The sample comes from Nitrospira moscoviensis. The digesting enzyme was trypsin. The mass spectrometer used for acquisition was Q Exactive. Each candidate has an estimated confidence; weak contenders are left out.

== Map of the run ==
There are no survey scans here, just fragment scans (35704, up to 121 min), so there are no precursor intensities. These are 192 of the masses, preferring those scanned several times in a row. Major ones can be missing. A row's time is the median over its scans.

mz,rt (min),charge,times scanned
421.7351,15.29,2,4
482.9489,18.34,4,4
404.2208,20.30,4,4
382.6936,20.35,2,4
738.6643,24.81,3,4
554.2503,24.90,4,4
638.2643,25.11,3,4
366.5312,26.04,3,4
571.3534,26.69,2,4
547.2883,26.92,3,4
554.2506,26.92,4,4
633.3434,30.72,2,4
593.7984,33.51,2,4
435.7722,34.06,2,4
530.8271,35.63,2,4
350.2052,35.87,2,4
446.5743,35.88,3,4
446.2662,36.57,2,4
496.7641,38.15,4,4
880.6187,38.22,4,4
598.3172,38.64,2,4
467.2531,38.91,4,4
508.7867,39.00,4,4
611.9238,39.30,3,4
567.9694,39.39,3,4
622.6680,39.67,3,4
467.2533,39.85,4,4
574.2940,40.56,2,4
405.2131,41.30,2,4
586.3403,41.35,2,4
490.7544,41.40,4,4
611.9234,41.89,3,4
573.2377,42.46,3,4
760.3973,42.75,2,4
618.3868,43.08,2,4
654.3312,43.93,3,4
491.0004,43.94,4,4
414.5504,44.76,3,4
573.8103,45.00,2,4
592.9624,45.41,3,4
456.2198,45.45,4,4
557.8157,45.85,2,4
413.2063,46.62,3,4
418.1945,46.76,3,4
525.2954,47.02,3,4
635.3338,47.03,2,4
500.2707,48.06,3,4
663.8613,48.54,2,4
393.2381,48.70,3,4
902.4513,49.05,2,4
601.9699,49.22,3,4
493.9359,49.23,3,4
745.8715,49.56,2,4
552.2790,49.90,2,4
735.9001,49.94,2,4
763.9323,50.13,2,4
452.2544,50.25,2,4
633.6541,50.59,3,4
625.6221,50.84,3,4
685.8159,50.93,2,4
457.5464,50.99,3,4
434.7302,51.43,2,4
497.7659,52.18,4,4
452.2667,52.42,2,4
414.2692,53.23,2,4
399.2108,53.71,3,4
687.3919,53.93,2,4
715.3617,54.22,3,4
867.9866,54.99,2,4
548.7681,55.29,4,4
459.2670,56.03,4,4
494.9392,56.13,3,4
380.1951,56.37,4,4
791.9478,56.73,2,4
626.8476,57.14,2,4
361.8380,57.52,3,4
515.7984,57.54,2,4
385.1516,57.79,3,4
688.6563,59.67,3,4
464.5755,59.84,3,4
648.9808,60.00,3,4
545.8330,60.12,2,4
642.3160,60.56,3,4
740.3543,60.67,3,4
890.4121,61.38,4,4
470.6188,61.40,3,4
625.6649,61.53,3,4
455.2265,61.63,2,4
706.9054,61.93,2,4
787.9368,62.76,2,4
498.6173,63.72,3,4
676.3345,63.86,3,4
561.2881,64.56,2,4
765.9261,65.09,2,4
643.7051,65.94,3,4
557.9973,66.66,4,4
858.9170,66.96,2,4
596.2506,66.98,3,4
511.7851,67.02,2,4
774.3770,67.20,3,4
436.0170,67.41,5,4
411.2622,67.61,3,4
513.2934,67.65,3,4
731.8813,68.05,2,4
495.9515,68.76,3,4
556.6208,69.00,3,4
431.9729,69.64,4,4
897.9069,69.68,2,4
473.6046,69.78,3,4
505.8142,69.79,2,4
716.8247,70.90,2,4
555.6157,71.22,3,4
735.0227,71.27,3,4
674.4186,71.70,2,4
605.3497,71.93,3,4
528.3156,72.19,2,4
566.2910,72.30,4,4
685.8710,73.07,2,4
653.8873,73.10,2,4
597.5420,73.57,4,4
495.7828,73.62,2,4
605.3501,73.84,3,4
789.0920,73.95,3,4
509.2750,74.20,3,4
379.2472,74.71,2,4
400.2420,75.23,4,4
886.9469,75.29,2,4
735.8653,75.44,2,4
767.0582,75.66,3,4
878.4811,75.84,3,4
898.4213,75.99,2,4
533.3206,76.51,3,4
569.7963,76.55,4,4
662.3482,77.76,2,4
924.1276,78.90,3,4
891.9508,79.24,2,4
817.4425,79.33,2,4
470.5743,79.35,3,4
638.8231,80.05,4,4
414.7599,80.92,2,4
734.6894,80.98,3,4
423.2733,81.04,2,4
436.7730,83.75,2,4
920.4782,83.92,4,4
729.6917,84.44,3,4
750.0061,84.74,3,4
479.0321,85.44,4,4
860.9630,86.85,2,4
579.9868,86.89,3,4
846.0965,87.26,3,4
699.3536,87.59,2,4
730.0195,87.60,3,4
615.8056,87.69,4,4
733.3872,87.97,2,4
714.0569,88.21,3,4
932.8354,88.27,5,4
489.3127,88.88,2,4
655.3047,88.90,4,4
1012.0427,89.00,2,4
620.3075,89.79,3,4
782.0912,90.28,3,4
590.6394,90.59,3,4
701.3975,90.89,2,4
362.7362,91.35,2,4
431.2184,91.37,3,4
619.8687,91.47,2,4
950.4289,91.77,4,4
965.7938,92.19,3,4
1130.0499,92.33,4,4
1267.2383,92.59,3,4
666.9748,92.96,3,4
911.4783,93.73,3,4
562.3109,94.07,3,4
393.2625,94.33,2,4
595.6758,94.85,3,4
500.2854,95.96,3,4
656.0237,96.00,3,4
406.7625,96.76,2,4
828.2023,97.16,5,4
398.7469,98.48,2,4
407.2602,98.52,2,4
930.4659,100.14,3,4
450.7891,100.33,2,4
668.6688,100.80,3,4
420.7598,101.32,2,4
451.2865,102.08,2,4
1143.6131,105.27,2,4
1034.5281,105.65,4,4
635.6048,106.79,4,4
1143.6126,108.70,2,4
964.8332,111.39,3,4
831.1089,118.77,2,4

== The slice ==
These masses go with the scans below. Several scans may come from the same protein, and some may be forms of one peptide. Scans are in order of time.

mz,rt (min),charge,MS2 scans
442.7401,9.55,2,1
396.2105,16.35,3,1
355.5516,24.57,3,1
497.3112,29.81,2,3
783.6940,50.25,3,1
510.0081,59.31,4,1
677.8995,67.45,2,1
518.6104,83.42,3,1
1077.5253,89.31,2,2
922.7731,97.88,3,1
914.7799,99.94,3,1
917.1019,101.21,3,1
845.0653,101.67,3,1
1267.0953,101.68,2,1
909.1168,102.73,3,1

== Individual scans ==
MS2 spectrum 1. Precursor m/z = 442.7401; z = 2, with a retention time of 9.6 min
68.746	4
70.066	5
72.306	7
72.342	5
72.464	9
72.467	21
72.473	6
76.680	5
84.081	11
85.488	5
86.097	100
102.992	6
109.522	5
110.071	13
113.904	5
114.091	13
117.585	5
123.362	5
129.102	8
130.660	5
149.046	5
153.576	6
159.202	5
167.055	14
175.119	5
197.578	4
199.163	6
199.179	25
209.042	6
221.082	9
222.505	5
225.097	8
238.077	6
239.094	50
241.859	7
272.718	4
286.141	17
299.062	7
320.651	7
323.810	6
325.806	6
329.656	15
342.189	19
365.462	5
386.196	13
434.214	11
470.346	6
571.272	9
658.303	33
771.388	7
What each peak is: y1 +R = 175.119, y3 +QM = 434.214, y4 +H = 571.272, y4++ = 286.141, y5 +S = 658.303, y5++ = 329.656, y6 +L = 771.388, y6++ = 386.196, y5-H2O++ = 320.651, a2 = 199.179, SH internal = 225.097, L/I immonium = 86.097, H immonium = 110.071
Shortlist:
* ILSHQMR [99%]
Protein: phosphoserine phosphatase (thrH, A0A0K2GIK2)

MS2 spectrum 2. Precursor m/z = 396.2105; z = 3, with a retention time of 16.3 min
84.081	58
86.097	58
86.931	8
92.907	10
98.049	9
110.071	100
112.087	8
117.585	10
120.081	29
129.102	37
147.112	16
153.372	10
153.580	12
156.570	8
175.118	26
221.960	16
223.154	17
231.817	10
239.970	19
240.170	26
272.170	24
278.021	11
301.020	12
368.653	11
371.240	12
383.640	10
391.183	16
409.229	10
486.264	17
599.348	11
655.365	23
What each peak is: y1 +R = 175.118, y2 +P = 272.170, y3 +H = 409.229, y5 +FV = 655.365, L/I immonium = 86.097, H immonium = 110.071, R-NH3 immonium = 112.087, F immonium = 120.081
Shortlist:
* GSHHIFVHPR [90%]
Protein: YcfA family protein (NITMOv2_3926, A0A0K2GHA0)

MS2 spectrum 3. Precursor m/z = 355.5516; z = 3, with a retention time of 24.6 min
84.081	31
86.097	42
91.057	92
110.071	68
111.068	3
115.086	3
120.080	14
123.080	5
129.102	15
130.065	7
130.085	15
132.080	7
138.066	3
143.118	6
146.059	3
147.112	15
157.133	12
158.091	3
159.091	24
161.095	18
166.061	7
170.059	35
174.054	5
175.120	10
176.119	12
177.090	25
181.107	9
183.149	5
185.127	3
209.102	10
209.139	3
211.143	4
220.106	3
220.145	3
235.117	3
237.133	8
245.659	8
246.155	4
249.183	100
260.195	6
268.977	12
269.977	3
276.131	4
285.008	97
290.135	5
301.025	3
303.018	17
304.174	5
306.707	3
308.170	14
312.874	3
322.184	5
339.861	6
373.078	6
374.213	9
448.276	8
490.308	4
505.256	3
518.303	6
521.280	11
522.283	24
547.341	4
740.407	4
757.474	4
What each peak is: y1 +K = 147.112, y2 +L = 260.195, y4 +ST = 448.276, y5 +V = 547.341, y7 +PL = 757.474, b3 +AVH = 308.170, b5 +PL = 518.303, y1-H2O = 129.102, y1-NH3 = 130.085, a2 = 143.118, a5 = 490.308, K-NH3 immonium = 84.081, L/I immonium = 86.097, H immonium = 110.071
Shortlist:
* AVHPLVSTLK [99%]
Protein: HEAT repeat domain-containing protein (NITMOv2_4498, A0A0K2GJS3)

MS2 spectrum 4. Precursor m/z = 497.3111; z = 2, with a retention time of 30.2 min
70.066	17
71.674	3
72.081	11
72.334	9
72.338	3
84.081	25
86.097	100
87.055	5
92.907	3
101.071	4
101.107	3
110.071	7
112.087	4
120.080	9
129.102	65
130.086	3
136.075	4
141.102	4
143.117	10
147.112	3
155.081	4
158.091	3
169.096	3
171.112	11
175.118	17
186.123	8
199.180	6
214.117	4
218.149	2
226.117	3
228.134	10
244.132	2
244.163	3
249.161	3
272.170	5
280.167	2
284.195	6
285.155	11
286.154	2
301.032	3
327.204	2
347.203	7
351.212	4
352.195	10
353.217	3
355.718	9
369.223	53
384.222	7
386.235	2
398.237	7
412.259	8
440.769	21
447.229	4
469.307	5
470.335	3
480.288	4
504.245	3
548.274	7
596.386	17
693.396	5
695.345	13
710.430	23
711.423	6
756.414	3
What each peak is: y1 +R = 175.118, y2 +P = 272.170, y3 +P = 369.223, y4++ +K = 249.161, y5 +V = 596.386, y6 +N = 710.430, y6++ = 355.718, y7++ +L = 412.259, y8++ +G = 440.769, b2 +LG = 171.112, b3 +L = 284.195, b4 +N = 398.237, y1-NH3 = 158.091, y3-H2O = 351.212, y3-NH3 = 352.195, y6-NH3 = 693.396, y6-NH3++ = 347.203, b7-NH3++ = 353.217, a2 = 143.117, NV-CO internal = 186.123, NV internal = 214.117, LN internal = 228.134, GLN internal = 285.155, GLNV internal = 384.222, P immonium = 70.066, V immonium = 72.081, K-NH3 immonium = 84.081, L/I immonium = 86.097, N immonium = 87.055, K immonium = 101.107, R-NH3 immonium = 112.087
Shortlist:
* LGLNVKPPR [99%]
Protein: Putative Deoxyhypusine synthase (NITMOv2_4302, A0A0K2GII3)

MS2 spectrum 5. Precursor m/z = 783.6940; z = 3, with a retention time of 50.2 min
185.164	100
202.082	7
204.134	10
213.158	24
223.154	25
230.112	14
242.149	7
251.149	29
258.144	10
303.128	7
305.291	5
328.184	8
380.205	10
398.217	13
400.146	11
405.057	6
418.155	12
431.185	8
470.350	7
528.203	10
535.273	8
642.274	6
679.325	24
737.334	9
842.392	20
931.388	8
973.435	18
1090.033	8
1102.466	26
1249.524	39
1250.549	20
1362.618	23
What each peak is: no ion series assigned
Shortlist: no peptide assigned

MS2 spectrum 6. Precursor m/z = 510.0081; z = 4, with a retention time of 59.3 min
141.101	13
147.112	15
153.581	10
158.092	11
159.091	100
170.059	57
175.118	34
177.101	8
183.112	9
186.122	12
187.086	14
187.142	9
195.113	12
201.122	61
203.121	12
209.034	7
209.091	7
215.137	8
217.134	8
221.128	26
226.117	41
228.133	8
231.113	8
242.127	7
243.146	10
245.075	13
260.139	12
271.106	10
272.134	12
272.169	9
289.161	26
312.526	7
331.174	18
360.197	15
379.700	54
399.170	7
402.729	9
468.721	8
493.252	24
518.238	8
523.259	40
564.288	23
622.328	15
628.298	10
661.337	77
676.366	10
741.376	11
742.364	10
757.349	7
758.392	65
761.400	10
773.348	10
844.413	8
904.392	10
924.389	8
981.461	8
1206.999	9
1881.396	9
What each peak is: no ion series assigned
Shortlist: no peptide assigned
Some peaks fit a peptide that may have been co-isolated: WTFDKDEINKPPAGFGGR [z=4] - y1 = 175.118, y3 = 289.161, y5 = 493.252, y6 = 564.288, y7 = 661.337, y8 = 758.392

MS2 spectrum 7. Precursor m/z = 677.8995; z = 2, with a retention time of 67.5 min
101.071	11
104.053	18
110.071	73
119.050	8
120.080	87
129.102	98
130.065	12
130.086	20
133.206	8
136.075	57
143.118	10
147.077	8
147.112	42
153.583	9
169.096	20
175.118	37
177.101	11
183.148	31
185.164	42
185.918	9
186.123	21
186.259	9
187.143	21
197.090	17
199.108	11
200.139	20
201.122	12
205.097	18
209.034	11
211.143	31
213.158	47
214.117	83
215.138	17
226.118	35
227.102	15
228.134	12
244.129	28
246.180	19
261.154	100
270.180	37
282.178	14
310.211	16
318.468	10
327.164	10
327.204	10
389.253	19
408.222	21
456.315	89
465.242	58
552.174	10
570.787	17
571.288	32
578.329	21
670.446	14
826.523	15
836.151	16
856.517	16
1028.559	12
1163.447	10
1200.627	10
What each peak is: y1 +K = 147.112, y2 +V = 246.180, y4 +PI = 456.315, y6 +TI = 670.446, b2 +VN = 214.117, b3 +L = 327.204, y1-H2O = 129.102, y1-NH3 = 130.086, b2-NH3 = 197.090, a2 = 186.123, SGV-H2O internal = 226.118, SGV internal = 244.129, PIV internal = 310.211
Shortlist:
* VNLDSGVTIPIVK [99%]
Protein: Uncharacterized protein (NITMOv2_3145, A0A0K2GFC0)

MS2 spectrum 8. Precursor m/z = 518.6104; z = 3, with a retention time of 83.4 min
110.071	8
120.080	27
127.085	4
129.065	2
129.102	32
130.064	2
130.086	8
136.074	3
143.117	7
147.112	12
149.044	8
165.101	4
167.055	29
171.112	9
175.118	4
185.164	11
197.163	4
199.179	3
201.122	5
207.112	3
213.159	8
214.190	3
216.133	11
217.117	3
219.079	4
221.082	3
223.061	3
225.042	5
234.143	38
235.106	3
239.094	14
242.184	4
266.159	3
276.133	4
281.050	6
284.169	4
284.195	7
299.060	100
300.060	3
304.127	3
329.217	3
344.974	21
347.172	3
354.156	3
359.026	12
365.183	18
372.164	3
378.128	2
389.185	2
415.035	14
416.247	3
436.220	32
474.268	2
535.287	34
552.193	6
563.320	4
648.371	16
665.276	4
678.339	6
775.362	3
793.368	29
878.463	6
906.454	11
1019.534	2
What each peak is: y1 +K = 147.112, y2 +S = 234.143, y3 +M = 365.183, y4 +A = 436.220, y5 +V = 535.287, y6 +L = 648.371, b2 +KI = 242.184, b3 +S = 329.217, b4 +S = 416.247, b5 +F = 563.320, b6 +D = 678.339, b7 +D = 793.368, b8 +L = 906.454, b9 +L = 1019.534, y1-H2O = 129.102, y1-NH3 = 130.086, y2-H2O = 216.133, y2-NH3 = 217.117, y3-H2O = 347.172, b7-H2O = 775.362, a2 = 214.190, VA-CO internal = 143.117, VA internal = 171.112, LV-CO internal = 185.164, IS internal = 201.122, SF-CO internal = 207.112, LV internal = 213.159, MS internal = 219.079, SF internal = 235.106, LVA internal = 284.195, FDD internal = 378.128, VAMS internal = 389.185, F immonium = 120.080
Shortlist:
* KISSFDDLLVAMSK [99%]
Protein: Putative Deoxyhypusine synthase (NITMOv2_4302, A0A0K2GII3)

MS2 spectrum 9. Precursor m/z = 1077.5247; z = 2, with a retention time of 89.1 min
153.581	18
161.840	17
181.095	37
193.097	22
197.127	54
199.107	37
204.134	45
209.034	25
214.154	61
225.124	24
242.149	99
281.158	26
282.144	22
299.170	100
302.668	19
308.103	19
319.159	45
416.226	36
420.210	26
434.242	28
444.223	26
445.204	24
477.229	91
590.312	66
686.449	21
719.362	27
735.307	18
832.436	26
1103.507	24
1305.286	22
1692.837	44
What each peak is: y2 +GK = 204.134, y3 +D = 319.159, y4 +T = 420.210, y5 +G = 477.229, y6 +I = 590.312, y7 +E = 719.362, y8 +L = 832.436, y15 = 1692.837, b2 +QL = 242.149, b3 +G = 299.170, b2-NH3 = 225.124, b3-H2O = 281.158, b3-NH3 = 282.144, b4-H2O = 444.223, b4-NH3 = 445.204, a2 = 214.154, PT-H2O internal = 181.095, PT internal = 199.107, FC(+57.02) internal = 308.103
Shortlist:
* QLGYPTLFC(+57.02)NQLEIGTDGK [99%]
Protein: phosphoserine phosphatase (thrH, A0A0K2GIK2)

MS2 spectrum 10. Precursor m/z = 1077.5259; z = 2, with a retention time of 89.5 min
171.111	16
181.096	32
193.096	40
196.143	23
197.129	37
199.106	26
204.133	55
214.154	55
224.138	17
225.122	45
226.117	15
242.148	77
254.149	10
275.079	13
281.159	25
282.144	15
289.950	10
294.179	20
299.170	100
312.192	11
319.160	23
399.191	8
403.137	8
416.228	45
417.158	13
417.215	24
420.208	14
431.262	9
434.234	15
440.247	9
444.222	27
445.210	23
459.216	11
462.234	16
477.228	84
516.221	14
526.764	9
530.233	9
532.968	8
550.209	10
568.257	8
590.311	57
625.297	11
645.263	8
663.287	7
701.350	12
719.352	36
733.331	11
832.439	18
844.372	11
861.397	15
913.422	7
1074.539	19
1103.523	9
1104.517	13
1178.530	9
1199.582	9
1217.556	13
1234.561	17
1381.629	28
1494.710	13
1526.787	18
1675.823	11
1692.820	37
The same precursor as scan 9 and at about the same time. Shared peaks include scan 9's y2, y3, y4, y5, y6, y7, y8 and y15.
What each peak is: y2 +GK = 204.133, y3 +D = 319.160, y4 +T = 420.208, y5 +G = 477.228, y6 +I = 590.311, y7 +E = 719.352, y8 +L = 832.439, y10 +NQ = 1074.539, y11 +C(+57.02) = 1234.561, y12 +F = 1381.629, y13 +L = 1494.710, y15 +PT = 1692.820, b2 +QL = 242.148, b3 +G = 299.170, b4 +Y = 462.234, y5-H2O = 459.216, y7-H2O = 701.350, y11-NH3 = 1217.556, b2-H2O = 224.138, b2-NH3 = 225.122, b3-H2O = 281.159, b3-NH3 = 282.144, b4-H2O = 444.222, b4-NH3 = 445.210, a2 = 214.154, a4 = 434.234, LG internal = 171.111, PT-H2O internal = 181.096, PT internal = 199.106, C(+57.02)N internal = 275.079, PTL-H2O internal = 294.179, PTL internal = 312.192, C(+57.02)NQ internal = 403.137, C(+57.02)NQL internal = 516.221, FC(+57.02)NQ internal = 550.209, PTLFC(+57.02)N internal = 733.331
Shortlist:
* QLGYPTLFC(+57.02)NQLEIGTDGK [99%]
Protein: phosphoserine phosphatase (thrH, A0A0K2GIK2)

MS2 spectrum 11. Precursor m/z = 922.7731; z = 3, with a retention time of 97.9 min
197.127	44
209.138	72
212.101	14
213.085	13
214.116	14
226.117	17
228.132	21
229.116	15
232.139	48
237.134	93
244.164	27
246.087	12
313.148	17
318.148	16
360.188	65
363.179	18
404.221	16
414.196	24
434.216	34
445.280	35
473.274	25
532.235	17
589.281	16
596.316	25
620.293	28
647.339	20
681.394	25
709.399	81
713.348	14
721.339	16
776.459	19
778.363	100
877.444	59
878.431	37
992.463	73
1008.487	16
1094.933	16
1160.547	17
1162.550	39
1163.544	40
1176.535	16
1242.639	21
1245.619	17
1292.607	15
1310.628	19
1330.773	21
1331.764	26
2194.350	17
What each peak is: y2 +GR = 232.139, y3 +M = 363.179, y4 +A = 434.216, y5 +W = 620.293, y6 +T = 721.339, y7 +G = 778.363, y9 +DV = 992.463, b2 +HV = 237.134, b5 +PVY = 596.316, b6 +I = 709.399, a2 = 209.138, VP internal = 197.127, LD internal = 229.116, M(+15.99)GL internal = 318.148, PVY internal = 360.188, PVYI internal = 473.274, PAFTD internal = 532.235
Shortlist:
* HVPVYIPAFTDSEM(+15.99)GLDVGTWAMGR isolated at M+1 [98%]
Protein: Putative Deoxyhypusine synthase (NITMOv2_4302, A0A0K2GII3)

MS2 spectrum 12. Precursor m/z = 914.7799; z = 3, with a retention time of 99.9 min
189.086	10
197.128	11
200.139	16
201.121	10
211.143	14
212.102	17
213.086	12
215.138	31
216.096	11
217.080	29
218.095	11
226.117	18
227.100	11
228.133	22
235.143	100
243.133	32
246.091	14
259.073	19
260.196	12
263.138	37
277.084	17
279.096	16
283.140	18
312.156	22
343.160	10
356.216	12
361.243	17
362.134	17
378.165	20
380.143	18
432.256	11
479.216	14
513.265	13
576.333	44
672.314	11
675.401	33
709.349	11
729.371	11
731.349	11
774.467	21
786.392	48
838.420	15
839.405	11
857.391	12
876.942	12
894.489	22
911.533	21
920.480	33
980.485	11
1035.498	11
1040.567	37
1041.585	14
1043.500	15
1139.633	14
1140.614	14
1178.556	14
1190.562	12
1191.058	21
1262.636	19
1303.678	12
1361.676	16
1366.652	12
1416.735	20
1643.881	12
What each peak is: y2 +LK = 260.196, y3 +T = 361.243, y5 +SQ = 576.333, y6 +V = 675.401, y7 +V = 774.467, y8 +H = 911.533, y9 +E = 1040.567, y10 +V = 1139.633, y12 +NY = 1416.735, y14 +NL = 1643.881, b2 +VY = 263.138, b3 +D = 378.165, b4 +T = 479.216, b20++ = 1191.058, y8-NH3 = 894.489, a2 = 235.143, YDT-H2O internal = 362.134, YDT internal = 380.143
Shortlist:
* VYDTLEM(+15.99)ETNLNYVEHVVSQTLK isolated at M+1 [99%]
Protein: Putative Deoxyhypusine synthase (NITMOv2_4302, A0A0K2GII3)

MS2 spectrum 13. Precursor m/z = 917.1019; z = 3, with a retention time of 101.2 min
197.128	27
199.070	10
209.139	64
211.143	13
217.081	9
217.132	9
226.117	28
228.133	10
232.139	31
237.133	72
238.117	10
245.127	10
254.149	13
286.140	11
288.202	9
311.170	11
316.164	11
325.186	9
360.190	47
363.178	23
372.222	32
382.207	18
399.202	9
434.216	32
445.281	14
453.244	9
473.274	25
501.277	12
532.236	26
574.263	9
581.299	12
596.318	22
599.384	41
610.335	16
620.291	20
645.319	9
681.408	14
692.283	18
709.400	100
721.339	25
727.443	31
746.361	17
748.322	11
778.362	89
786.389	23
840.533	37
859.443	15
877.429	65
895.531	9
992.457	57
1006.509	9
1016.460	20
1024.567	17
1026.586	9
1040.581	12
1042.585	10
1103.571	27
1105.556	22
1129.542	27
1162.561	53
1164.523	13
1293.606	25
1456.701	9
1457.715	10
What each peak is: y2 +GR = 232.139, y3 +M = 363.178, y4 +A = 434.216, y5 +W = 620.291, y6 +T = 721.339, y7 +G = 778.362, y8 +V = 877.429, y9 +D = 992.457, y11 +GL = 1162.561, y12 +M = 1293.606, b2 +HV = 237.133, b4++ +PV = 217.132, b5 +Y = 596.318, b6 +I = 709.400, b9 +PAF = 1024.567, b13 = 1456.701, a2 = 209.139, a6 = 681.408, VP internal = 197.128, TD-H2O internal = 199.070, IP internal = 211.143, TD internal = 217.081, GLD internal = 286.140, PAF internal = 316.164, PVY internal = 360.190, PVYI internal = 473.274, PAFTD internal = 532.236, b13 M+1 = 1457.715
Shortlist:
* HVPVYIPAFTDSEMGLDVGTWAMGR [99%]
Protein: Putative Deoxyhypusine synthase (NITMOv2_4302, A0A0K2GII3)

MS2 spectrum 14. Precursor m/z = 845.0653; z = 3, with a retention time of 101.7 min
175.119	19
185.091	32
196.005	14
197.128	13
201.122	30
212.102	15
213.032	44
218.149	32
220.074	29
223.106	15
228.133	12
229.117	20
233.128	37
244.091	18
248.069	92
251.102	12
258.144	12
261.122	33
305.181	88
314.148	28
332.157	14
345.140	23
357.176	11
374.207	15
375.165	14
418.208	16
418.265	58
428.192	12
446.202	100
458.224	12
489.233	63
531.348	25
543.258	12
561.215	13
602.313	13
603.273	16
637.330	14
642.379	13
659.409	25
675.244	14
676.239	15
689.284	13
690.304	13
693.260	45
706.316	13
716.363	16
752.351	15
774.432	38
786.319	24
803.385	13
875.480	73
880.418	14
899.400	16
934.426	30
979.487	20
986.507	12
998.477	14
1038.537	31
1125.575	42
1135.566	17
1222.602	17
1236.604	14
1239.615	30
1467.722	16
What each peak is: y2 +AK = 218.149, y3 +S = 305.181, y4 +L = 418.265, y5 +I = 531.348, y6 +Q = 659.409, y7 +D = 774.432, y8 +T = 875.480, y9 +Y = 1038.537, y10 +S = 1125.575, y11 +N = 1239.615, y13 +DL = 1467.722, b2 +SC(+57.02) = 248.069, b6 = 693.260, y2-NH3 = 201.122, y6-NH3 = 642.379, b5-H2O = 561.215, b6-NH3 = 676.239, a2 = 220.074, PS internal = 185.091, NP internal = 212.102, SY-CO internal = 223.106, LN internal = 228.133, LD internal = 229.117, PY-CO internal = 233.128, DQ internal = 244.091, SY internal = 251.102, PY internal = 261.122, PSF-H2O internal = 314.148, PSF internal = 332.157, TDQ internal = 345.140, DQI internal = 357.176, PYL internal = 374.207, NPY internal = 375.165, PSFN internal = 446.202, TDQI internal = 458.224, PYLD internal = 489.233, PSFNP internal = 543.258, PYLDL internal = 602.313, PSFNPY internal = 706.316, PYLDLN internal = 716.363
Shortlist:
* SC(+57.02)PSFNPYLDLNSYTDQILSAK [99%]
Protein: Putative Deoxyhypusine synthase (NITMOv2_4302, A0A0K2GII3)

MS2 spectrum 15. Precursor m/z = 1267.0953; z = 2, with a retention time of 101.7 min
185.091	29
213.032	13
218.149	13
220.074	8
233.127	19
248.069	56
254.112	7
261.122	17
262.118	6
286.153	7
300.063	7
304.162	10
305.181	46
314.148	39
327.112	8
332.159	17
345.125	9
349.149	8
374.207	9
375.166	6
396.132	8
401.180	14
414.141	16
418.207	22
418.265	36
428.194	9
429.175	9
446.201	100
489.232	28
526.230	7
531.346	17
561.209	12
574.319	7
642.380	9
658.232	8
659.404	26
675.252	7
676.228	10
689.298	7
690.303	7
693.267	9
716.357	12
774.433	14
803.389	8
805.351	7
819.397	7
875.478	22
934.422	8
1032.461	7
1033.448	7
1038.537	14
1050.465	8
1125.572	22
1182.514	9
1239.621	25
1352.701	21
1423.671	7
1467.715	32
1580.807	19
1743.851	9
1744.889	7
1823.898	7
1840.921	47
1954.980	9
The same neutral mass as scan 14, in a different charge state and at about the same time. Shared peaks include scan 14's y5, y6, y7, y8, y9, y10, y11 and y13.
What each peak is: y2 +AK = 218.149, y3 +S = 305.181, y4 +L = 418.265, y5 +I = 531.346, y6 +Q = 659.404, y7 +D = 774.433, y8 +T = 875.478, y9 +Y = 1038.537, y10 +S = 1125.572, y11 +N = 1239.621, y12 +L = 1352.701, y13 +D = 1467.715, y14 +L = 1580.807, y15 +Y = 1743.851, y16 +P = 1840.921, y17 +N = 1954.980, b2 +SC(+57.02) = 248.069, b3 +P = 345.125, b6 +SFN = 693.267, y6-NH3 = 642.380, y16-NH3 = 1823.898, b3-H2O = 327.112, b4-H2O = 414.141, b5-H2O = 561.209, b6-H2O = 675.252, b6-NH3 = 676.228, a2 = 220.074, PS internal = 185.091, PY-CO internal = 233.127, PY internal = 261.122, FN internal = 262.118, PSF-H2O internal = 314.148, PSF internal = 332.159, SFN internal = 349.149, PYL internal = 374.207, NPY internal = 375.166, PSFN internal = 446.201, PYLD internal = 489.232, PYLDLN internal = 716.357
Shortlist:
* SC(+57.02)PSFNPYLDLNSYTDQILSAK [99%]
Protein: Putative Deoxyhypusine synthase (NITMOv2_4302, A0A0K2GII3)

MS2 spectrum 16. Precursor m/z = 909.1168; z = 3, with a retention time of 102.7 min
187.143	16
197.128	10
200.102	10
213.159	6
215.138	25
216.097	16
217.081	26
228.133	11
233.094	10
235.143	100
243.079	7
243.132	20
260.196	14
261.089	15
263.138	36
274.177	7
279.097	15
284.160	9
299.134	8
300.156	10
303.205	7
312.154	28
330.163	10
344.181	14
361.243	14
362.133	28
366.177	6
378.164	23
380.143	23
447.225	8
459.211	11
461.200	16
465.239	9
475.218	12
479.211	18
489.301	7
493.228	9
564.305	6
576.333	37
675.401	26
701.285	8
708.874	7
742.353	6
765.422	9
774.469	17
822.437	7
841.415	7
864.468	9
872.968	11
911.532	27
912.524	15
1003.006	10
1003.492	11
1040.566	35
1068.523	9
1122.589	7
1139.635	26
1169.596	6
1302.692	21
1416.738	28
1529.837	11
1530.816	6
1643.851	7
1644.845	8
What each peak is: y2 +LK = 260.196, y3 +T = 361.243, y4 +Q = 489.301, y5 +S = 576.333, y6 +V = 675.401, y7 +V = 774.469, y8 +H = 911.532, y9 +E = 1040.566, y10 +V = 1139.635, y11 +Y = 1302.692, y12 +N = 1416.738, y12++ = 708.874, y13 +L = 1529.837, y13++ = 765.422, y14++ +N = 822.437, y15++ +T = 872.968, y17++ +ME = 1003.006, b2 +VY = 263.138, b3 +D = 378.164, b4 +T = 479.211, b4-H2O = 461.200, a2 = 235.143, TL-CO internal = 187.143, TL-H2O internal = 197.128, TL internal = 215.138, TN internal = 216.097, DT internal = 217.081, NL internal = 228.133, EM-CO internal = 233.094, EM-H2O internal = 243.079, LE internal = 243.132, EM internal = 261.089, YD internal = 279.097, DTL-H2O internal = 312.154, DTL internal = 330.163, TLE internal = 344.181, YDT-H2O internal = 362.133, VEH internal = 366.177, YDT internal = 380.143, TLEM internal = 475.218, YDTL internal = 493.228
Shortlist:
* VYDTLEMETNLNYVEHVVSQTLK [99%]
Protein: Putative Deoxyhypusine synthase (NITMOv2_4302, A0A0K2GII3)

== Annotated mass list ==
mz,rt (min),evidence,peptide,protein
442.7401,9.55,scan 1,ILSHQMR,thrH
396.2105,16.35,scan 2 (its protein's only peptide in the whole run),GSHHIFVHPR,YcfA family protein (A0A0K2GHA0) (rests on one peptide)
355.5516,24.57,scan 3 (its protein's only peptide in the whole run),AVHPLVSTLK,HEAT repeat domain-containing protein (A0A0K2GJS3) (rests on one peptide)
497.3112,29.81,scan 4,LGLNVKPPR,Putative Deoxyhypusine synthase (A0A0K2GII3)
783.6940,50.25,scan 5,no label,-
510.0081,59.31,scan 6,no label,-
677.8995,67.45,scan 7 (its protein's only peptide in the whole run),VNLDSGVTIPIVK,Uncharacterized protein (A0A0K2GFC0) (rests on one peptide)
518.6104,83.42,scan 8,KISSFDDLLVAMSK,Putative Deoxyhypusine synthase (A0A0K2GII3)
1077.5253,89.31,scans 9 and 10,QLGYPTLFC(+57.02)NQLEIGTDGK,thrH
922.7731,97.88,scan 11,HVPVYIPAFTDSEM(+15.99)GLDVGTWAMGR isolated at M+1,Putative Deoxyhypusine synthase (A0A0K2GII3)
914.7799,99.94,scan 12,VYDTLEM(+15.99)ETNLNYVEHVVSQTLK isolated at M+1,Putative Deoxyhypusine synthase (A0A0K2GII3)
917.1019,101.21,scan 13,HVPVYIPAFTDSEMGLDVGTWAMGR,Putative Deoxyhypusine synthase (A0A0K2GII3)
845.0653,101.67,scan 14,SC(+57.02)PSFNPYLDLNSYTDQILSAK,Putative Deoxyhypusine synthase (A0A0K2GII3)
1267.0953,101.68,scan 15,SC(+57.02)PSFNPYLDLNSYTDQILSAK,Putative Deoxyhypusine synthase (A0A0K2GII3)
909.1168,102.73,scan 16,VYDTLEMETNLNYVEHVVSQTLK,Putative Deoxyhypusine synthase (A0A0K2GII3)

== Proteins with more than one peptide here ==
- Scans 1, 9 and 10: 2 peptides of phosphoserine phosphatase (thrH, A0A0K2GIK2). These scans cover residues 106-131 of its 205 residues.
- Scans 4, 8, 11, 12, 13, 14, 15 and 16: 5 peptides of Putative Deoxyhypusine synthase (NITMOv2_4302, A0A0K2GII3). These scans cover residues 24-37, 131-153, 191-215, 239-260 and 290-298 of its 368 residues.